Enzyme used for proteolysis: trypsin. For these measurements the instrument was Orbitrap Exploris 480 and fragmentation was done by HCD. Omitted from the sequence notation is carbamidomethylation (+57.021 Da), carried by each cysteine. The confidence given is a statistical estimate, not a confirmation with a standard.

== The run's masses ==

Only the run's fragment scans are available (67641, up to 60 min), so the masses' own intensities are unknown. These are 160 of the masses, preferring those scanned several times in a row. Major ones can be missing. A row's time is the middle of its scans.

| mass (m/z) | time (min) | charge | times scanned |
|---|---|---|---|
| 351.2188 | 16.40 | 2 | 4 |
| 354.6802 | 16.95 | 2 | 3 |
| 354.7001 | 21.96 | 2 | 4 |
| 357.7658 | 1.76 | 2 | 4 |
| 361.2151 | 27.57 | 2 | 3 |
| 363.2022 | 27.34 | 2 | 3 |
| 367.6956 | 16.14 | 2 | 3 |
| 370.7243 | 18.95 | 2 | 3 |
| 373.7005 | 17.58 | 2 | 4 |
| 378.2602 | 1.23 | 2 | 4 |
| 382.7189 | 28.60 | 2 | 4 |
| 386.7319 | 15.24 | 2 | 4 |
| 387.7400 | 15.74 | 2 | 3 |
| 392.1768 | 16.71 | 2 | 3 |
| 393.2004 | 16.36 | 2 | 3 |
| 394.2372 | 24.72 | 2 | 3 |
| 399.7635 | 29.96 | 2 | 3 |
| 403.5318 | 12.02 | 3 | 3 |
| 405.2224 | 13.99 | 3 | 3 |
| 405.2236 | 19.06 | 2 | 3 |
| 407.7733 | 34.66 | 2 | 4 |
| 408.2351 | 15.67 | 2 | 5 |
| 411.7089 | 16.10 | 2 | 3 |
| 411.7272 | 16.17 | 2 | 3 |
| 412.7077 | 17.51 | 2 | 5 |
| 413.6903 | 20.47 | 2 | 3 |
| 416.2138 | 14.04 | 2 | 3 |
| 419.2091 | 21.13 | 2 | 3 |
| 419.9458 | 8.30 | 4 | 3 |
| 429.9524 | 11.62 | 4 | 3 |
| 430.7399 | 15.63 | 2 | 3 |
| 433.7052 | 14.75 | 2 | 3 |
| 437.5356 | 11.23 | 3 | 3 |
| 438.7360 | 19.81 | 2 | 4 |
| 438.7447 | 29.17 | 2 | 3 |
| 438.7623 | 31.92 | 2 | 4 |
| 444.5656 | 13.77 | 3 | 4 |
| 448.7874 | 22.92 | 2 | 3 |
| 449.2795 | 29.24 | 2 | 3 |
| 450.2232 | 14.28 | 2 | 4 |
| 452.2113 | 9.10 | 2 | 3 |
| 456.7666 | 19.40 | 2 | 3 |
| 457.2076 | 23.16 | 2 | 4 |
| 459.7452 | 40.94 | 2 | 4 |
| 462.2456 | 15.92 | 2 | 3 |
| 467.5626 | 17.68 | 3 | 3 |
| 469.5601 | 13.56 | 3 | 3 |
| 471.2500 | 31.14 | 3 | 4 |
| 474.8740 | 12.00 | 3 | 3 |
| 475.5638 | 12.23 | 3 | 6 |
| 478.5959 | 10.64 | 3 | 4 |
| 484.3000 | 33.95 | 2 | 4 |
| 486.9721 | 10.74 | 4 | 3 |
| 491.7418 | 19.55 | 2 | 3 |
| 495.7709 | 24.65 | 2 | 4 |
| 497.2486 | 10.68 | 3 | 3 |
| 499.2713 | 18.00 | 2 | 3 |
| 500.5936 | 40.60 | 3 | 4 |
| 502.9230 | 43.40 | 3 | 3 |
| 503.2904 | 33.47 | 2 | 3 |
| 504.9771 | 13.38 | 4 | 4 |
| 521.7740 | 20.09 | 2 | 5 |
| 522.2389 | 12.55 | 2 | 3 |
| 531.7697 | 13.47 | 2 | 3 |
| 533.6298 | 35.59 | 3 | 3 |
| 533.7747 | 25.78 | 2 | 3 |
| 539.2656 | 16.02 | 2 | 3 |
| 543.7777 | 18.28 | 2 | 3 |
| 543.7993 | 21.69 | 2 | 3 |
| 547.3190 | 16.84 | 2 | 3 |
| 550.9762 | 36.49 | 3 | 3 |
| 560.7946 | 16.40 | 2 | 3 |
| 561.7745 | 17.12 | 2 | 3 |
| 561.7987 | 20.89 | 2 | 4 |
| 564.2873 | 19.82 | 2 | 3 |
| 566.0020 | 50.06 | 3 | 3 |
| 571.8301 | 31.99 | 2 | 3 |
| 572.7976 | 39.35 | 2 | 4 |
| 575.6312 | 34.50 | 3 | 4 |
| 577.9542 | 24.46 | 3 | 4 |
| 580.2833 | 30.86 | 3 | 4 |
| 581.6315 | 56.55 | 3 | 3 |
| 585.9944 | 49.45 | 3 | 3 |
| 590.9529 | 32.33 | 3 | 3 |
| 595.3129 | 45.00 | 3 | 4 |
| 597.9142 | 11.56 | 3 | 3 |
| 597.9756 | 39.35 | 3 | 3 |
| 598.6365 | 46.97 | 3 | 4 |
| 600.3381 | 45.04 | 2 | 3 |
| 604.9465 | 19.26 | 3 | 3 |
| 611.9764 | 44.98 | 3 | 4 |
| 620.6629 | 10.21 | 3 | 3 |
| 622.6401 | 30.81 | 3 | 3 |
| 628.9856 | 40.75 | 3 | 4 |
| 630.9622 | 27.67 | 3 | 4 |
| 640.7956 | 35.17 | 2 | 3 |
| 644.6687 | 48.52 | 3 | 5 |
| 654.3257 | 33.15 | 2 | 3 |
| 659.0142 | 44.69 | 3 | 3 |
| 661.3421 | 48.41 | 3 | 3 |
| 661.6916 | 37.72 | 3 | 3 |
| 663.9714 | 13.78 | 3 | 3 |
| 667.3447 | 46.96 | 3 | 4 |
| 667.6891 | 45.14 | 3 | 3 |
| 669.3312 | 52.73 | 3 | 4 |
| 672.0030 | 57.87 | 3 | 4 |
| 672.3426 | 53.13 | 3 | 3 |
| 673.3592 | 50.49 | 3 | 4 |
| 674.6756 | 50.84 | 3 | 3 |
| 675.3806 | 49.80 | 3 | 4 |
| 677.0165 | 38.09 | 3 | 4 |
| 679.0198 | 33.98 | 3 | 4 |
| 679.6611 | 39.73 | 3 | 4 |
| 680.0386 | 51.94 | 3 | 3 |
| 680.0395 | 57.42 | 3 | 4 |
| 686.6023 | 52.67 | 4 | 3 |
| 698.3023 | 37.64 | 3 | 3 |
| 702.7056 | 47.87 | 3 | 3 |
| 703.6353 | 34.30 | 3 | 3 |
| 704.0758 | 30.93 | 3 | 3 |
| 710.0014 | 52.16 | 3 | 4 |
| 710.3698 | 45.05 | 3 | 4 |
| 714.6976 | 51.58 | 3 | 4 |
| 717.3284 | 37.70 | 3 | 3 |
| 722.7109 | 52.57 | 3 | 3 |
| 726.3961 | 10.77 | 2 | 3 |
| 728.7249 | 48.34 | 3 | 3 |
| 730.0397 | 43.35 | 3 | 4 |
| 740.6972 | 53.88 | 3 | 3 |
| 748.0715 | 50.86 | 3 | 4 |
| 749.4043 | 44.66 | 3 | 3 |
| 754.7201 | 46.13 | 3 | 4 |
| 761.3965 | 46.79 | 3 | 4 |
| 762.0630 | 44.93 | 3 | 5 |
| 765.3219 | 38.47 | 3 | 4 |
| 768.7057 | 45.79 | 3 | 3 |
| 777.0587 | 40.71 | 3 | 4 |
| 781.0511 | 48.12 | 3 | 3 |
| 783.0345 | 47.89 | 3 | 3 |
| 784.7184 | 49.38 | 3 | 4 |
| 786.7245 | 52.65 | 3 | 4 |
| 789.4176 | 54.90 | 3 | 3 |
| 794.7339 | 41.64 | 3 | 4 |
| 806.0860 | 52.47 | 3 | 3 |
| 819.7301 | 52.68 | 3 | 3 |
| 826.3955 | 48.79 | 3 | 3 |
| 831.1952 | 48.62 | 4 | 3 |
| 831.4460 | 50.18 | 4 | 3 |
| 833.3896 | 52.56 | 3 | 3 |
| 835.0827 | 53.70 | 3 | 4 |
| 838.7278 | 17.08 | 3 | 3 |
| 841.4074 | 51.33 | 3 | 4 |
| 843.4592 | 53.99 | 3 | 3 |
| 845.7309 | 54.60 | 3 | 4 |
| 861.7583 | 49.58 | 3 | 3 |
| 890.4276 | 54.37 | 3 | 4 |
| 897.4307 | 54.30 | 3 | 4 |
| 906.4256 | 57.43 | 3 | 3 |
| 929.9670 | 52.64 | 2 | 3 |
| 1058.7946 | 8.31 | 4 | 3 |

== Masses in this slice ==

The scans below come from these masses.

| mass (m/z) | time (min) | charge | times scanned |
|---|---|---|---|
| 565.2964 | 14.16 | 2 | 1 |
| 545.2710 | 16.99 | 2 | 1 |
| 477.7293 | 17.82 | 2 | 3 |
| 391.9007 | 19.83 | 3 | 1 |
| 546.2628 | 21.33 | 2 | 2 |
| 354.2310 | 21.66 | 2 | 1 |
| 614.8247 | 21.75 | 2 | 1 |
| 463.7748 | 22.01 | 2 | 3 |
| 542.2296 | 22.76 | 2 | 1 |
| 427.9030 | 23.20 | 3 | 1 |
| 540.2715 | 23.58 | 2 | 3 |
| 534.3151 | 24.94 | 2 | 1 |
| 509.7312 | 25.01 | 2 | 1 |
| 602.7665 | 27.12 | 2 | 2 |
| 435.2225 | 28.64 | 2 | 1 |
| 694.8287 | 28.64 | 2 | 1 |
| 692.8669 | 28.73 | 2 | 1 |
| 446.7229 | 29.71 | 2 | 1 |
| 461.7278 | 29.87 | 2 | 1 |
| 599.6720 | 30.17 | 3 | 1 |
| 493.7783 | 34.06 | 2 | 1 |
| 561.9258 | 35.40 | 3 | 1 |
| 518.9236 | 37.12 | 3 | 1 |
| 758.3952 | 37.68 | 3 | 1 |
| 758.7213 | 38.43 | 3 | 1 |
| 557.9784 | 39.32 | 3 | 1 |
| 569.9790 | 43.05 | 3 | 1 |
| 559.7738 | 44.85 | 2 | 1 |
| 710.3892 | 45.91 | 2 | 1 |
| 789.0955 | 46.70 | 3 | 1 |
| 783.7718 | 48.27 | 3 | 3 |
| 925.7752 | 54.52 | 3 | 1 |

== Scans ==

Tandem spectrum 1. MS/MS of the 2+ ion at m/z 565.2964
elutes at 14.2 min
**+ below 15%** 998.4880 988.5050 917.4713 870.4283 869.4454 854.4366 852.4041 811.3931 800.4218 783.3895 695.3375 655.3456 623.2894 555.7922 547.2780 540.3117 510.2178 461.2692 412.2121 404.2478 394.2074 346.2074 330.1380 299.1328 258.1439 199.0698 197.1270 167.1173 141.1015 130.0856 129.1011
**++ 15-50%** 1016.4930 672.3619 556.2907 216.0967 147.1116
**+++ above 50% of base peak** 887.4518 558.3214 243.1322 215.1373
Ion assignments: 147.1116: y1; 404.2478: y4; 461.2692: y5; 558.3214: y6; 672.3619: y7; 800.4218: y8; 887.4518: y9; 1016.4930: y10; 243.1322: b2; 129.1011: y1-H2O; 130.0856: y1-NH3; 540.3117: y6-H2O; 783.3895: y8-NH3; 869.4454: y9-H2O; 870.4283: y9-NH3; 998.4880: y10-H2O; 215.1373: a2; 556.2907: p-H2O²⁺; 216.0967: internal-SQ; 258.1439: internal-GSI; 299.1328: internal-PGGS; 330.1380: internal-SQN
Assignment: LESQNPGGSIK
Reliability: confident

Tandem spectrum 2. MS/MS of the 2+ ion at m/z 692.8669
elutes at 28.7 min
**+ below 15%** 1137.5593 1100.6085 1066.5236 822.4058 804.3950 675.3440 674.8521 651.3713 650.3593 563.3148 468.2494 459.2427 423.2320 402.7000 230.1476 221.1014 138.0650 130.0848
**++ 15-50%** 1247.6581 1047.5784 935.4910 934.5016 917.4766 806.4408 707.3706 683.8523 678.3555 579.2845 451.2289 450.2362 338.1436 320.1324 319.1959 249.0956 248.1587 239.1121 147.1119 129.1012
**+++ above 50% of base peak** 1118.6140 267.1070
Ion assignments: 147.1119: y1; 248.1587: y2; 319.1959: y3; 450.2362: y4; 563.3148: y5; 650.3593: y6; 707.3706: y7; 806.4408: y8; 934.5016: y9; 1047.5784: y10; 1118.6140: y11; 1247.6581: y12; 267.1070: b2; 338.1436: b3; 451.2289: b4; 579.2845: b5; 678.3555: b6; 822.4058: b8; 935.4910: b9; 468.2494: b9²⁺; 1066.5236: b10; 1137.5593: b11; 129.1012: y1-H2O; 130.0848: y1-NH3; 230.1476: y2-H2O; 1100.6085: y11-H2O; 249.0956: b2-H2O; 320.1324: b3-H2O; 804.3950: b8-H2O; 402.7000: b8-H2O²⁺; 917.4766: b9-H2O; 459.2427: b9-H2O²⁺; 239.1121: a2; 423.2320: a4; 683.8523: p-H2O²⁺
Assignment: HEALQVGSIMATK
Reliability: confident

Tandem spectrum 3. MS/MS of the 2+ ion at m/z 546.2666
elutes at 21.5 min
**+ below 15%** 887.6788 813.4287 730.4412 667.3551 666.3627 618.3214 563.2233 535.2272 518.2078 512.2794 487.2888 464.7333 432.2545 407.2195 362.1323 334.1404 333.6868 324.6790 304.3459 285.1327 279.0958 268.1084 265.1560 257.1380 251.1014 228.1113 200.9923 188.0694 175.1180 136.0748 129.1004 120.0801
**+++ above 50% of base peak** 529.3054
Ion assignments: 175.1180: y1; 432.2545: y4; 529.3054: y5; 265.1560: y5²⁺; 666.3627: y6; 333.6868: y6²⁺; 813.4287: y7; 407.2195: y7²⁺; 464.7333: y8²⁺; 279.0958: b2; 563.2233: b4; 512.2794: y5-NH3; 324.6790: y6-H2O²⁺; 251.1014: a2; 535.2272: a4; 257.1380: internal-FH-CO; 285.1327: internal-FH; 120.0801: imm. F; 136.0748: imm. Y
Assignment: YDFHPAVSR
Reliability: confident

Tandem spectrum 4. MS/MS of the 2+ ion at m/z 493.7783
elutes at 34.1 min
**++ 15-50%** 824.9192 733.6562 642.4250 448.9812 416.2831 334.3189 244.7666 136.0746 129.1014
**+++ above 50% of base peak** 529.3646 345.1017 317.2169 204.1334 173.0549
Ion assignments: 204.1334: y2; 317.2169: y3; 416.2831: y4; 529.3646: y5; 173.0549: b2; 345.1017: b4; 129.1014: y1-H2O
Assignment: DGGDILVLGK
Reliability: confident

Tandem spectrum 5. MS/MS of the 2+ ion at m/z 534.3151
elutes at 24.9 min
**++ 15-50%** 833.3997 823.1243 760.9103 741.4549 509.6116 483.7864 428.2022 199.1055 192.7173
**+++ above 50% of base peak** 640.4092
Ion assignments: 640.4092: y6; 741.4549: y7; 483.7864: y9²⁺; 199.1055: b2
Assignment: TPQTPVVLGR
Reliability: probable

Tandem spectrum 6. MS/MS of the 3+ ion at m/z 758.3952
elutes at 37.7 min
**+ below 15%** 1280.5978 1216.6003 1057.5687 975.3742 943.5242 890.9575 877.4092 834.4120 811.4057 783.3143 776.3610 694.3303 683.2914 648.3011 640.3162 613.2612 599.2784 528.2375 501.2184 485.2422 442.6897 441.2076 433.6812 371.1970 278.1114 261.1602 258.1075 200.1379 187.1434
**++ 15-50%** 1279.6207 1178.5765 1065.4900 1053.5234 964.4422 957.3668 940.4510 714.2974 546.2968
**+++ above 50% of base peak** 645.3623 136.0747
Ion assignments: 546.2968: y5; 645.3623: y6; 943.5242: y9; 1057.5687: y10; 261.1602: b2; 811.4057: b7; 940.4510: b8; 1053.5234: b9; 1216.6003: b10; 694.3303: b12²⁺; 258.1075: internal-QE; 278.1114: internal-YN; 136.0747: imm. Y
Assignment: LFVEHGQEIYNGQIVGLNSR
Reliability: probable

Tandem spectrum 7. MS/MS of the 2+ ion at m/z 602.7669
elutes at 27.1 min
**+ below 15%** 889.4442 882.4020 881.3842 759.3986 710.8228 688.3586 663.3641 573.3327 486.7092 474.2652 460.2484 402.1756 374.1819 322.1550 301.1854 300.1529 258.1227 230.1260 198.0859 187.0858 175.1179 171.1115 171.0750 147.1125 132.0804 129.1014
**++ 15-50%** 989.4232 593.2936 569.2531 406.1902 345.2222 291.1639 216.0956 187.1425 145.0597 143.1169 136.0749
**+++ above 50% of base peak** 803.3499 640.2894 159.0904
Ion assignments: 147.1125: y1; 291.1639: y3; 406.1902: y4; 569.2531: y5; 640.2894: y6; 803.3499: y7; 989.4232: y8; 145.0597: b2; 216.0956: b3; 402.1756: b4; 129.1014: y1-H2O; 486.7092: y8-NH3²⁺; 198.0859: b3-H2O; 374.1819: a4; 230.1260: internal-AW-CO; 258.1227: internal-AW; 136.0749: imm. Y; 159.0904: imm. W
Assignment: SGAWYAYN[+0.9840]GSK
Reliability: confident

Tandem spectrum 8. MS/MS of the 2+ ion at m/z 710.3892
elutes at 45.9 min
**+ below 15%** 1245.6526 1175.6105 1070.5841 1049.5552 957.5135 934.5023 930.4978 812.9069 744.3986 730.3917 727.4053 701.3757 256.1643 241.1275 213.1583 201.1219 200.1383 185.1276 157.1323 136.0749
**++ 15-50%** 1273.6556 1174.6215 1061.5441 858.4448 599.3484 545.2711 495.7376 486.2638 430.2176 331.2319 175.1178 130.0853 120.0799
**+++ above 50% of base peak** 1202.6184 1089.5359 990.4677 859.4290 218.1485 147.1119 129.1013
Ion assignments: 147.1119: y1; 218.1485: y2; 331.2319: y3; 934.5023: y8; 486.2638: b4; 730.3917: b6; 859.4290: b7; 430.2176: b7²⁺; 990.4677: b8; 495.7376: b8²⁺; 1089.5359: b9; 545.2711: b9²⁺; 1202.6184: b10; 1273.6556: b11; 129.1013: y1-H2O; 130.0853: y1-NH3; 200.1383: y2-H2O; 201.1219: y2-NH3; 241.1275: b2-NH3; 1061.5441: a9; 1174.6215: a10; 1245.6526: a11; 701.3757: p-H2O²⁺; 157.1323: internal-LA-CO; 185.1276: internal-LA; 213.1583: internal-VL
Assignment: TRIDMLEMVLAK
Reliability: confident

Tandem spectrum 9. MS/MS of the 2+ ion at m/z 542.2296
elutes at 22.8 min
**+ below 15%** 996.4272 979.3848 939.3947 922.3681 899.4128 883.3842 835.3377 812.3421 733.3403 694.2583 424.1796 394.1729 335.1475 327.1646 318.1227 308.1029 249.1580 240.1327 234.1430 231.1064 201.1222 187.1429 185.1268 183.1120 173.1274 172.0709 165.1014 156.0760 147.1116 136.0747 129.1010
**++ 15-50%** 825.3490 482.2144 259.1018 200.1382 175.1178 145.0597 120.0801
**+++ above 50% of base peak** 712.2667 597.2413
Ion assignments: 175.1178: y1; 335.1475: y2; 482.2144: y3; 597.2413: y4; 712.2667: y5; 825.3490: y6; 939.3947: y7; 145.0597: b2; 259.1018: b3; 318.1227: y2-NH3; 694.2583: y5-H2O; 922.3681: y7-NH3; 979.3848: y8-NH3; 231.1064: a3; 172.0709: internal-GN; 308.1029: internal-FC; 120.0801: imm. F
Assignment: SGNLDDFCR
Reliability: possible
Not ruled out: SGNIDDFCR (possible)
These differ only by I and L, which have the same mass.

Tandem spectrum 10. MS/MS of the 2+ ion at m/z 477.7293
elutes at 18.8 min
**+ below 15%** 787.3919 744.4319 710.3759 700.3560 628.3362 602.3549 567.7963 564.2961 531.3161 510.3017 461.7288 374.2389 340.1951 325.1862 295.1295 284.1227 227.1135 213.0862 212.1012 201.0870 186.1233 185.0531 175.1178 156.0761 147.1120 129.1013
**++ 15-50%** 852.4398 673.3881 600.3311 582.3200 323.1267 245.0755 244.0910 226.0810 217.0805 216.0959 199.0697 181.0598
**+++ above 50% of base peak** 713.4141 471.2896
Ion assignments: 156.0761: y1; 227.1135: y2; 340.1951: y3; 510.3017: y5; 710.3759: y7; 245.0755: b2; 217.0805: a2
Assignment: DEAEAVIAH
Reliability: likely

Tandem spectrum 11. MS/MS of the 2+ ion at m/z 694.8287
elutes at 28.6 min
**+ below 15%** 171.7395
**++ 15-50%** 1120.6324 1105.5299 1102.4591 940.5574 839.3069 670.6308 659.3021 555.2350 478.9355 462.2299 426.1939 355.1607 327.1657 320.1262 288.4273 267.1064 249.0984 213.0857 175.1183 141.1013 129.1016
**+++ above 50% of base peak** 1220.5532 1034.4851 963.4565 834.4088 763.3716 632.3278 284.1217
Ion assignments: 175.1183: y1; 462.2299: y4; 632.3278: y6; 763.3716: y7; 834.4088: y8; 963.4565: y9; 1034.4851: y10; 1105.5299: y11; 1220.5532: y12; 659.3021: y13²⁺; 284.1217: b3; 355.1607: b4; 426.1939: b5; 555.2350: b6; 141.1013: a2; 327.1657: a4; 213.0857: internal-PD
Assignment: APDAAEAMGITADR
Reliability: confident

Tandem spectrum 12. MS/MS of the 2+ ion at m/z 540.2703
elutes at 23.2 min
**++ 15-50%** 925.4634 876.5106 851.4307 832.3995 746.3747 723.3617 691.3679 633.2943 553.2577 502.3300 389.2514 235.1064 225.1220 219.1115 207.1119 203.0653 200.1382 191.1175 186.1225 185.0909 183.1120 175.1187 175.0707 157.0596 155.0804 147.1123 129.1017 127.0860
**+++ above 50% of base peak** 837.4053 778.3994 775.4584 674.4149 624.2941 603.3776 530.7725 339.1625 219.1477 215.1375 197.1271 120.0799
Ion assignments: 147.1123: y1; 553.2577: y4; 624.2941: y5; 723.3617: y6; 837.4053: y7; 129.1017: y1-H2O; 225.1220: b2-H2O; 339.1625: b3-H2O; 215.1375: a2
Assignment: EINVANYEK
Reliability: confident

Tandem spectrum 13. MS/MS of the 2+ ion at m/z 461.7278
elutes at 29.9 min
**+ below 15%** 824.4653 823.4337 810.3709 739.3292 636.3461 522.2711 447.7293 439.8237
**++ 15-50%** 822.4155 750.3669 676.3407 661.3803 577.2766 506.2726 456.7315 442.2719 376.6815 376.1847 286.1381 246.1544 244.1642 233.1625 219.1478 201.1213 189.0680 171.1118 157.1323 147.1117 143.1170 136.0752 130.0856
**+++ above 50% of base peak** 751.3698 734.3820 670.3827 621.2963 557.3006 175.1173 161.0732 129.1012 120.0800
Ion assignments: 175.1173: y1; 246.1544: y2; 506.2726: y4; 621.2963: y5; 734.3820: y6; 189.0680: b2; 442.2719: y4-CH4SO; 557.3006: y5-CH4SO; 670.3827: y6-CH4SO; 161.0732: a2
Assignment: GMLDM[+15.9949]IAR
Reliability: confident

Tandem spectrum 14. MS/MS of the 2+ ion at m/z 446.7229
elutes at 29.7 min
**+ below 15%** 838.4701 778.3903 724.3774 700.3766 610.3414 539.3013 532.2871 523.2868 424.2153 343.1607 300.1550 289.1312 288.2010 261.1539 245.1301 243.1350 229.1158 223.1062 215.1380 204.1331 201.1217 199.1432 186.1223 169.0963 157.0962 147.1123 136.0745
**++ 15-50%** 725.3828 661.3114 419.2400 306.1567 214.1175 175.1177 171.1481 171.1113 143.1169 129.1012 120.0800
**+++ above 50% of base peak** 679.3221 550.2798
Ion assignments: 175.1177: y1; 306.1567: y2; 419.2400: y3; 550.2798: y4; 679.3221: y5; 778.3903: y6; 214.1175: b3; 343.1607: b4; 289.1312: y2-NH3; 661.3114: y5-H2O; 186.1223: a3; 129.1012: internal-GV-CO; 157.0962: internal-GV; 201.1217: internal-VE-CO; 229.1158: internal-VE; 245.1301: internal-ML
Assignment: GGVEMLMR
Reliability: confident

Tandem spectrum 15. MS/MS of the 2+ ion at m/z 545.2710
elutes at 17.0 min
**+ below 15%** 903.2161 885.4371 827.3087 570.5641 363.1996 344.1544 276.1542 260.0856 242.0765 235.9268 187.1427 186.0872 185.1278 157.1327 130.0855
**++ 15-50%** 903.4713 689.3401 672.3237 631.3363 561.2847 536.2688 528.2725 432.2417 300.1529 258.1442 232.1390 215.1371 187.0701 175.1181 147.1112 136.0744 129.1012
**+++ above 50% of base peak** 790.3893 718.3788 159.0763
Ion assignments: 147.1112: y1; 276.1542: y2; 432.2417: y4; 561.2847: y5; 689.3401: y6; 790.3893: y7; 903.4713: y8; 187.0701: b2; 300.1529: b3; 129.1012: y1-H2O; 130.0855: y1-NH3; 258.1442: y2-H2O; 159.0763: a2; 536.2688: p-H2O²⁺; 157.1327: internal-AL-CO; 185.1278: internal-AL; 187.1427: internal-LT-CO; 215.1371: internal-LT
Assignment: DALTQEGVEK
Reliability: probable

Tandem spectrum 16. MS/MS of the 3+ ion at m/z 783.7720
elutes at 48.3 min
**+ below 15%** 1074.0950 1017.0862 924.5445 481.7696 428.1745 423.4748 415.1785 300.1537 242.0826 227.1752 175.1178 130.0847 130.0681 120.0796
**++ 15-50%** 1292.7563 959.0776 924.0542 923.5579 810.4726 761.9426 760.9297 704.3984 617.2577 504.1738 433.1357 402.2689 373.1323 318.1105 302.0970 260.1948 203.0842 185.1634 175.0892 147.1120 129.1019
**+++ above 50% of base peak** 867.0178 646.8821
Ion assignments: 147.1120: y1; 260.1948: y2; 402.2689: y4; 1292.7563: y12; 646.8821: y12²⁺; 704.3984: y13²⁺; 760.9297: y14²⁺; 810.4726: y15²⁺; 867.0178: y16²⁺; 923.5579: y17²⁺; 959.0776: y18²⁺; 1074.0950: y20²⁺; 203.0842: b2; 318.1105: b3; 433.1357: b4; 504.1738: b5; 617.2577: b6; 129.1019: y1-H2O; 130.0847: y1-NH3; 175.0892: a2; 227.1752: internal-II; 300.1537: internal-DAI; 302.0970: internal-ADD; 373.1323: internal-ADDA; 415.1785: internal-DDAI; 924.0542: y17²⁺ iso1
Assignment: MADDAIIVLDPVNRPVIDAALK
Reliability: probable

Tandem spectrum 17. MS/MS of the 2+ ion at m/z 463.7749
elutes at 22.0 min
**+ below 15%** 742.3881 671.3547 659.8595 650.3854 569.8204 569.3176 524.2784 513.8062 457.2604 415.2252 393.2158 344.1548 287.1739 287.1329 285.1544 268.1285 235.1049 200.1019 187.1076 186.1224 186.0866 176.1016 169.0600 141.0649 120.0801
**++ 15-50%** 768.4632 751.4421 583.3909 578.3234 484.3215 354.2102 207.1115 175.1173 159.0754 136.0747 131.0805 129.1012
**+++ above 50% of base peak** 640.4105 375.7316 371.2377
Ion assignments: 175.1173: y1; 371.2377: y3; 484.3215: y4; 583.3909: y5; 640.4105: y6; 768.4632: y7; 159.0754: b2; 287.1329: b3; 344.1548: b4; 354.2102: y3-NH3; 751.4421: y7-NH3; 141.0649: b2-H2O; 131.0805: a2; 186.0866: internal-QG; 200.1019: internal-AQ; 285.1544: internal-QGV
Assignment: SAQGVLPVR
Reliability: confident

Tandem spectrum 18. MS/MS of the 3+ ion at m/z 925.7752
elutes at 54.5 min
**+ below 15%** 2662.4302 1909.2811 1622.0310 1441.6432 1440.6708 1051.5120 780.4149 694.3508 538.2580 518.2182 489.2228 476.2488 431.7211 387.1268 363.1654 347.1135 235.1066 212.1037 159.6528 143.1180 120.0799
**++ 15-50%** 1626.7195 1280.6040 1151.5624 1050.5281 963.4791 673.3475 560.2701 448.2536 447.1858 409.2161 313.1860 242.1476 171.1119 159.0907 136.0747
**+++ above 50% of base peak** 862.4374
Ion assignments: 409.2161: y3; 538.2580: y4; 862.4374: y7; 431.7211: y7²⁺; 963.4791: y8; 1050.5281: y9; 1151.5624: y10; 1280.6040: y11; 1626.7195: y13; 171.1119: b2; 242.1476: b3; 476.2488: b5; 143.1180: a2; 448.2536: a5; 212.1037: internal-PN; 235.1066: internal-AY; 347.1135: internal-WC; 447.1858: internal-PYAD; 560.2701: internal-PYADL; 673.3475: internal-PYADLI; 136.0747: imm. Y; 159.0907: imm. W
Assignment: GLAYAPYADLIWCETSTPNLEYAR picked at isotope +1
Reliability: confident

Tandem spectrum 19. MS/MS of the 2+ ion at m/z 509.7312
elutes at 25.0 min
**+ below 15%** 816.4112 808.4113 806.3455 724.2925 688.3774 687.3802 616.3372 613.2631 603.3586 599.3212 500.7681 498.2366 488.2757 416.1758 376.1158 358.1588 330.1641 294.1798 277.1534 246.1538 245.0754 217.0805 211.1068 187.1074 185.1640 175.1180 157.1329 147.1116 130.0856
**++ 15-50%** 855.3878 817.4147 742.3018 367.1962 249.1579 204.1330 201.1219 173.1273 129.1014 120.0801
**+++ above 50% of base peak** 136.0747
Ion assignments: 147.1116: y1; 204.1330: y2; 367.1962: y3; 498.2366: y4; 613.2631: y5; 742.3018: y6; 855.3878: y7; 277.1534: b2; 129.1014: y1-H2O; 130.0856: y1-NH3; 187.1074: y2-NH3; 724.2925: y6-H2O; 249.1579: a2; 217.0805: internal-ED-CO; 245.0754: internal-ED; 358.1588: internal-LED; 376.1158: internal-EDM; 136.0747: imm. Y
Assignment: YLEDMYGK
Reliability: confident

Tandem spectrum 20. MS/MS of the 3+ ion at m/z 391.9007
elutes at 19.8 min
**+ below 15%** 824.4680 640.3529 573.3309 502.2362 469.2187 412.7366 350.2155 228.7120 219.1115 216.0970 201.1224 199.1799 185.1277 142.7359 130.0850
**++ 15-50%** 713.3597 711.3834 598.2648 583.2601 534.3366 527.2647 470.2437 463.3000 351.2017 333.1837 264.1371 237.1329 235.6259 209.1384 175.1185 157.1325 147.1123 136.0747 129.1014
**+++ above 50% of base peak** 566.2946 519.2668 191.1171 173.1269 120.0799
Ion assignments: 175.1185: y1; 333.1837: y3; 470.2437: y4; 235.6259: y4²⁺; 527.2647: y5; 264.1371: y5²⁺; 640.3529: y6; 711.3834: y7; 824.4680: y8; 412.7366: y8²⁺; 237.1329: b2; 350.2155: b3; 463.3000: b4; 534.3366: b5; 209.1384: a2
Assignment: HVILALGHSAR
Reliability: confident

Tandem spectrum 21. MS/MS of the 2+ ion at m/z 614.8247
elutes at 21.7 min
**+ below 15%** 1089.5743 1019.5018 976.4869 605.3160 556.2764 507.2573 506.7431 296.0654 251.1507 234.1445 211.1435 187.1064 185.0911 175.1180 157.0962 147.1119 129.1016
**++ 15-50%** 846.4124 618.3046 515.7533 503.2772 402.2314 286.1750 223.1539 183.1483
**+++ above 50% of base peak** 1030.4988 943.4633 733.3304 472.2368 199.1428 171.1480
Ion assignments: 147.1119: y1; 234.1445: y2; 402.2314: y4; 503.2772: y5; 618.3046: y6; 733.3304: y7; 846.4124: y8; 943.4633: y9; 472.2368: y9²⁺; 1030.4988: y10; 515.7533: y10²⁺; 199.1428: b2; 286.1750: b3; 129.1016: y1-H2O; 506.7431: y10-H2O²⁺; 556.2764: y11-H2O²⁺; 171.1480: a2; 157.0962: internal-SP-CO; 183.1483: internal-PI-CO; 185.0911: internal-SP; 187.1064: internal-VS; 211.1435: internal-PI
Assignment: VVSPIDDTPASK
Reliability: confident

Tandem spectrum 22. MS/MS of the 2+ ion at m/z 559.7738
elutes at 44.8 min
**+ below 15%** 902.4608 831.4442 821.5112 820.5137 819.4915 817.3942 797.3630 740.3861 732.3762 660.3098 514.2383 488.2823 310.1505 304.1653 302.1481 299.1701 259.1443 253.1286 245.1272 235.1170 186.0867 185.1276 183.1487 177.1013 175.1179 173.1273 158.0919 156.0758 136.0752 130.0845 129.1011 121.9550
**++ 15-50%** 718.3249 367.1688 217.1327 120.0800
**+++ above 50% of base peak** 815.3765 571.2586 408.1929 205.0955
Ion assignments: 156.0758: y1; 253.1286: y2; 310.1505: y3; 367.1688: y4; 514.2383: y5; 571.2586: y6; 718.3249: y7; 815.3765: y8; 408.1929: y8²⁺; 205.0955: b2; 304.1653: b3; 235.1170: y2-H2O; 177.1013: a2; 217.1327: internal-PF-CO; 245.1272: internal-PF; 302.1481: internal-PFG; 120.0800: imm. F
Assignment: FGVPFGFGGPH
Reliability: confident

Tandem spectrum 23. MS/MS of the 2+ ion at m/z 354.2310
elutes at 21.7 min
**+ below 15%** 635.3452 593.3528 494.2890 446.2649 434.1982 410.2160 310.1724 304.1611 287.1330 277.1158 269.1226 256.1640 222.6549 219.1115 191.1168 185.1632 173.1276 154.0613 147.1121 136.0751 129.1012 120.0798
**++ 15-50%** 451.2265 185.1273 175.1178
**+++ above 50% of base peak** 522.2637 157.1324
Ion assignments: none
Assignment: no confident match

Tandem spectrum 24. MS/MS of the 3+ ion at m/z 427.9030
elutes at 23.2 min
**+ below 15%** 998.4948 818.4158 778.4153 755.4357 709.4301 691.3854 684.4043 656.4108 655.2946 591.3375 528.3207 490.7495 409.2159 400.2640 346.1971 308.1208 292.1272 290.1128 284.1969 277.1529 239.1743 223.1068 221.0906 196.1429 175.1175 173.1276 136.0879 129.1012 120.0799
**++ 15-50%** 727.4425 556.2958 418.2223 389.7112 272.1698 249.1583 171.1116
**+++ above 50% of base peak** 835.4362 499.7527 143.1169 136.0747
Ion assignments: 175.1175: y1; 272.1698: y2; 400.2640: y3; 528.3207: y4; 691.3854: y5; 346.1971: y5²⁺; 778.4153: y6; 389.7112: y6²⁺; 835.4362: y7; 418.2223: y7²⁺; 998.4948: y8; 499.7527: y8²⁺; 556.2958: y9²⁺; 171.1116: b2; 284.1969: b3; 818.4158: y7-NH3; 409.2159: y7-H2O²⁺; 490.7495: y8-H2O²⁺; 143.1169: a2; 221.0906: internal-YG; 249.1583: internal-LY-CO; 277.1529: internal-LY; 290.1128: internal-YGS-H2O; 292.1272: internal-YQ; 308.1208: internal-YGS; 136.0747: imm. Y
Assignment: GLLYGSYQKPR
Reliability: confident

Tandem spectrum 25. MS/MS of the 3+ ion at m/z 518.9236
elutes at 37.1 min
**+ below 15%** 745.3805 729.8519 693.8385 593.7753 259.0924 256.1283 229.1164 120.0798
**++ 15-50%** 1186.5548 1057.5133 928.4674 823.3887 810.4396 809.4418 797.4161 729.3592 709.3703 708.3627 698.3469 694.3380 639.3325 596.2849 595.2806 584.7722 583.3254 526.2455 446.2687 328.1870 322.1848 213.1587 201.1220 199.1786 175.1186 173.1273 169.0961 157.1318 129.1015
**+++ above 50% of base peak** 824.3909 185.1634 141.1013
Ion assignments: 175.1186: y1; 446.2687: y4; 583.3254: y5; 698.3469: y6; 797.4161: y7; 928.4674: y8; 1057.5133: y9; 1186.5548: y10; 593.7753: y10²⁺; 693.8385: y12²⁺; 729.3592: y13²⁺; 169.0961: b2; 256.1283: b3; 584.7722: y10-H2O²⁺; 141.1013: a2
Assignment: PASIEEMVDHTVAR
Reliability: confident

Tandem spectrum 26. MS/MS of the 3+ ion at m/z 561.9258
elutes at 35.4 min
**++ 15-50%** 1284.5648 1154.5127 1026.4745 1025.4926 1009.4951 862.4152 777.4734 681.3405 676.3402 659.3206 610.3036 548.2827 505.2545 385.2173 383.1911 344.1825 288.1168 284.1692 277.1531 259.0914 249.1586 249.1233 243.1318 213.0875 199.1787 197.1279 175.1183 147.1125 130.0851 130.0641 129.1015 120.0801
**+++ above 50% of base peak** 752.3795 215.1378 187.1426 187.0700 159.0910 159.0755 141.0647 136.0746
Ion assignments: 147.1125: y1; 284.1692: y2; 385.2173: y3; 548.2827: y4; 676.3402: y5; 862.4152: y6; 1025.4926: y7; 1154.5127: y8; 187.0700: b2; 288.1168: b3; 129.1015: y1-H2O; 130.0851: y1-NH3; 659.3206: y5-NH3; 383.1911: b4-H2O; 159.0755: a2; 187.1426: internal-TL-CO; 197.1279: internal-TL-H2O; 215.1378: internal-TL; 243.1318: internal-LE; 259.0914: internal-EE; 344.1825: internal-ETL; 136.0746: imm. Y; 159.0910: imm. W
Assignment: GETLEEYWQYTHK
Reliability: confident

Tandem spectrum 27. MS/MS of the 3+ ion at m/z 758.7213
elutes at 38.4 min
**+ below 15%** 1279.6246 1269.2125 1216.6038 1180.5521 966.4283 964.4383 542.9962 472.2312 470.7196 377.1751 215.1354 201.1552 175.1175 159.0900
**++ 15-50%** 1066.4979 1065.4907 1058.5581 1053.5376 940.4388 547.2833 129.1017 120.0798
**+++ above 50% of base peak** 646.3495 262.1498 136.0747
Against scan 6, this peptide measures about 0.98 Da heavier. Recurring here: that scan's b8, b9 and b10. Moved by the same mass: scan 6's y5 to 547.2833, y6 to 646.3495, y10 to 1058.5581.
Ion assignments: 175.1175: y1; 262.1498: y2; 377.1751: y3; 547.2833: y5; 646.3495: y6; 1058.5581: y10; 940.4388: b8; 1053.5376: b9; 1216.6038: b10; 120.0798: imm. F; 136.0747: imm. Y
Assignment: LFVEHGQEIYNGQIVGLN[+0.9840]SR
Reliability: probable

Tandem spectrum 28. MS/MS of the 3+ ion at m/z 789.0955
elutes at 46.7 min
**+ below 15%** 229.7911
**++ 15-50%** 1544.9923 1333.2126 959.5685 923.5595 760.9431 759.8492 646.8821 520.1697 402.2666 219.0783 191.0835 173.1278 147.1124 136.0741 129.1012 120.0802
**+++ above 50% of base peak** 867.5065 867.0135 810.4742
Compared with scan 16, this peptide measures about 15.97 Da heavier. Shared peaks include scan 16's y1, y4, y12²⁺, y14²⁺, y15²⁺, y16²⁺ and y17²⁺.
Ion assignments: 147.1124: y1; 402.2666: y4; 646.8821: y12²⁺; 760.9431: y14²⁺; 810.4742: y15²⁺; 867.0135: y16²⁺; 923.5595: y17²⁺; 219.0783: b2; 520.1697: b5; 129.1012: y1-H2O; 191.0835: a2
Assignment: M[+15.9949]ADDAIIVLDPVNRPVIDAALK
Reliability: probable

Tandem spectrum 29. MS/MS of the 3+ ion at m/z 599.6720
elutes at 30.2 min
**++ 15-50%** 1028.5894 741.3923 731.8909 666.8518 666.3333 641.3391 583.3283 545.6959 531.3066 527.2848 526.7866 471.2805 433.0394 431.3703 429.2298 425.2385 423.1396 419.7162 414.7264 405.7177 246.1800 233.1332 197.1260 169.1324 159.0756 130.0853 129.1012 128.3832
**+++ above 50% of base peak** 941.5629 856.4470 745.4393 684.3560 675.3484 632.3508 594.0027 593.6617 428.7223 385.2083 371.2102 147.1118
Ion assignments: 147.1118: y1; 246.1800: y2; 745.4393: y7; 941.5629: y9; 471.2805: y9²⁺; 1028.5894: y10; 531.3066: b4; 632.3508: b5; 385.2083: b6²⁺; 856.4470: b7; 428.7223: b7²⁺; 526.7866: b9²⁺; 583.3283: b10²⁺; 684.3560: b12²⁺; 129.1012: y1-H2O; 130.0853: y1-NH3; 419.7162: b7-H2O²⁺; 675.3484: b12-H2O²⁺; 731.8909: b13-H2O²⁺; 593.6617: p-H2O³⁺; 594.0027: p-NH3³⁺; 169.1324: internal-PV-CO; 197.1260: internal-PV; 425.2385: internal-PVID; 429.2298: internal-IDSI; 527.2848: b9²⁺ iso1
Assignment: RVFQTHSPVIDSIAVK
Reliability: confident

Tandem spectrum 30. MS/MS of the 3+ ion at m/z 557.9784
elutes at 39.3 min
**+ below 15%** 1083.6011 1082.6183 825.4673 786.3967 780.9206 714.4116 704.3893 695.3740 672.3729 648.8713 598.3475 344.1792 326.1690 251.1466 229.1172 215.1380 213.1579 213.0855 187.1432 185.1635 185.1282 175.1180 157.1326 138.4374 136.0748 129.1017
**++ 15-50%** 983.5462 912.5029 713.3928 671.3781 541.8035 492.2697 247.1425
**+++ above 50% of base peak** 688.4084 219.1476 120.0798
Ion assignments: 175.1180: y1; 688.4084: y6; 825.4673: y7; 912.5029: y8; 983.5462: y9; 492.2697: y9²⁺; 541.8035: y10²⁺; 598.3475: y11²⁺; 648.8713: y12²⁺; 713.3928: y13²⁺; 247.1425: b2; 704.3893: y13-H2O²⁺; 671.3781: b6-H2O; 219.1476: a2; 185.1635: internal-LV-CO; 187.1432: internal-TL-CO; 213.1579: internal-LV; 215.1380: internal-TL; 229.1172: internal-VE; 326.1690: internal-ETL-H2O; 344.1792: internal-ETL; 120.0798: imm. F
Assignment: FVETLVASHPGFIVR
Reliability: confident

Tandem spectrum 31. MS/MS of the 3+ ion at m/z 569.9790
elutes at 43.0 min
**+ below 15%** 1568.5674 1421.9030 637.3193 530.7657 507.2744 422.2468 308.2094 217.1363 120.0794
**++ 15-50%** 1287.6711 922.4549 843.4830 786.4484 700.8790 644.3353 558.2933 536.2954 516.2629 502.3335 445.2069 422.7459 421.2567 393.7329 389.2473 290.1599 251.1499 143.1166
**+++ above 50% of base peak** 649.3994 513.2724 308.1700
Ion assignments: 389.2473: y3; 502.3335: y4; 649.3994: y5; 786.4484: y6; 393.7329: y6²⁺; 843.4830: y7; 422.2468: y7²⁺; 536.2954: y9²⁺; 1287.6711: y11; 644.3353: y11²⁺; 700.8790: y12²⁺; 513.2724: y13³⁺; 308.1700: b3; 421.2567: b4; 637.3193: b6; 922.4549: b9; 290.1599: b3-H2O; 143.1166: a2; 251.1499: internal-LH; 120.0794: imm. F; 422.7459: y7²⁺ iso1
Assignment: GLHLTDEVGHFILTR
Reliability: confident

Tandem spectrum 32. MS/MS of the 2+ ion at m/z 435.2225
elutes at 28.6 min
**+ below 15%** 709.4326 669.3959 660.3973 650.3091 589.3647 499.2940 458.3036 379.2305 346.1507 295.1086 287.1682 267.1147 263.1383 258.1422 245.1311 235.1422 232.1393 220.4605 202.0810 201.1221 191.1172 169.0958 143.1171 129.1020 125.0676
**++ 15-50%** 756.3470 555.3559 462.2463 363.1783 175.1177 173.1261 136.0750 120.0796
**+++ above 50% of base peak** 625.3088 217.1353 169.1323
Ion assignments: 175.1177: y1; 232.1393: y2; 363.1783: y3; 462.2463: y4; 625.3088: y5; 756.3470: y6; 245.1311: b2; 346.1507: y3-NH3; 217.1353: a2; 235.1422: internal-YV-CO; 263.1383: internal-YV; 267.1147: internal-MY-CO; 295.1086: internal-MY; 136.0750: imm. Y
Assignment: LMYVMGR
Reliability: confident

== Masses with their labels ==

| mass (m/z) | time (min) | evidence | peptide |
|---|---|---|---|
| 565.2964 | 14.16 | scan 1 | LESQNPGGSIK |
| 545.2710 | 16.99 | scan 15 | DALTQEGVEK |
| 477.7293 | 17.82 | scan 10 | DEAEAVIAH (uncertain) |
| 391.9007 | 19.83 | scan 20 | HVILALGHSAR |
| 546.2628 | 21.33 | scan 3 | YDFHPAVSR |
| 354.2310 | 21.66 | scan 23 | unknown |
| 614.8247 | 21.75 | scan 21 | VVSPIDDTPASK |
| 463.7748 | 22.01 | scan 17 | SAQGVLPVR |
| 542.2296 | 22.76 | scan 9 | SGNLDDFCR (I or L uncertain) |
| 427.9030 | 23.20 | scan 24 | GLLYGSYQKPR |
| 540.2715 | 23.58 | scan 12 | EINVANYEK |
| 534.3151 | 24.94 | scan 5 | TPQTPVVLGR |
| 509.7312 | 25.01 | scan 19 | YLEDMYGK |
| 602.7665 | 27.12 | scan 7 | SGAWYAYN[+0.9840]GSK |
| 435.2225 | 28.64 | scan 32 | LMYVMGR |
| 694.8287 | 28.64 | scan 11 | APDAAEAMGITADR |
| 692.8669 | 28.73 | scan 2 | HEALQVGSIMATK |
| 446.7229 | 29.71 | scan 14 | GGVEMLMR |
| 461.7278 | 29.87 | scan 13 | GMLDM[+15.9949]IAR |
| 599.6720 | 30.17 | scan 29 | RVFQTHSPVIDSIAVK |
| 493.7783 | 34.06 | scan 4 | DGGDILVLGK |
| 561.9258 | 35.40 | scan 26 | GETLEEYWQYTHK |
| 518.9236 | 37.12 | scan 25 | PASIEEMVDHTVAR |
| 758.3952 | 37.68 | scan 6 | LFVEHGQEIYNGQIVGLNSR |
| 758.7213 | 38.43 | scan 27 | LFVEHGQEIYNGQIVGLN[+0.9840]SR |
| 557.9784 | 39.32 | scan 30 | FVETLVASHPGFIVR |
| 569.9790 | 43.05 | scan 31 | GLHLTDEVGHFILTR |
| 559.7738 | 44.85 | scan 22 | FGVPFGFGGPH |
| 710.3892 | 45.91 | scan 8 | TRIDMLEMVLAK |
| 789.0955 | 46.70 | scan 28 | M[+15.9949]ADDAIIVLDPVNRPVIDAALK |
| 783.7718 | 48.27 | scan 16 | MADDAIIVLDPVNRPVIDAALK |
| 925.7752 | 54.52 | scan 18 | GLAYAPYADLIWCETSTPNLEYAR picked at isotope +1 |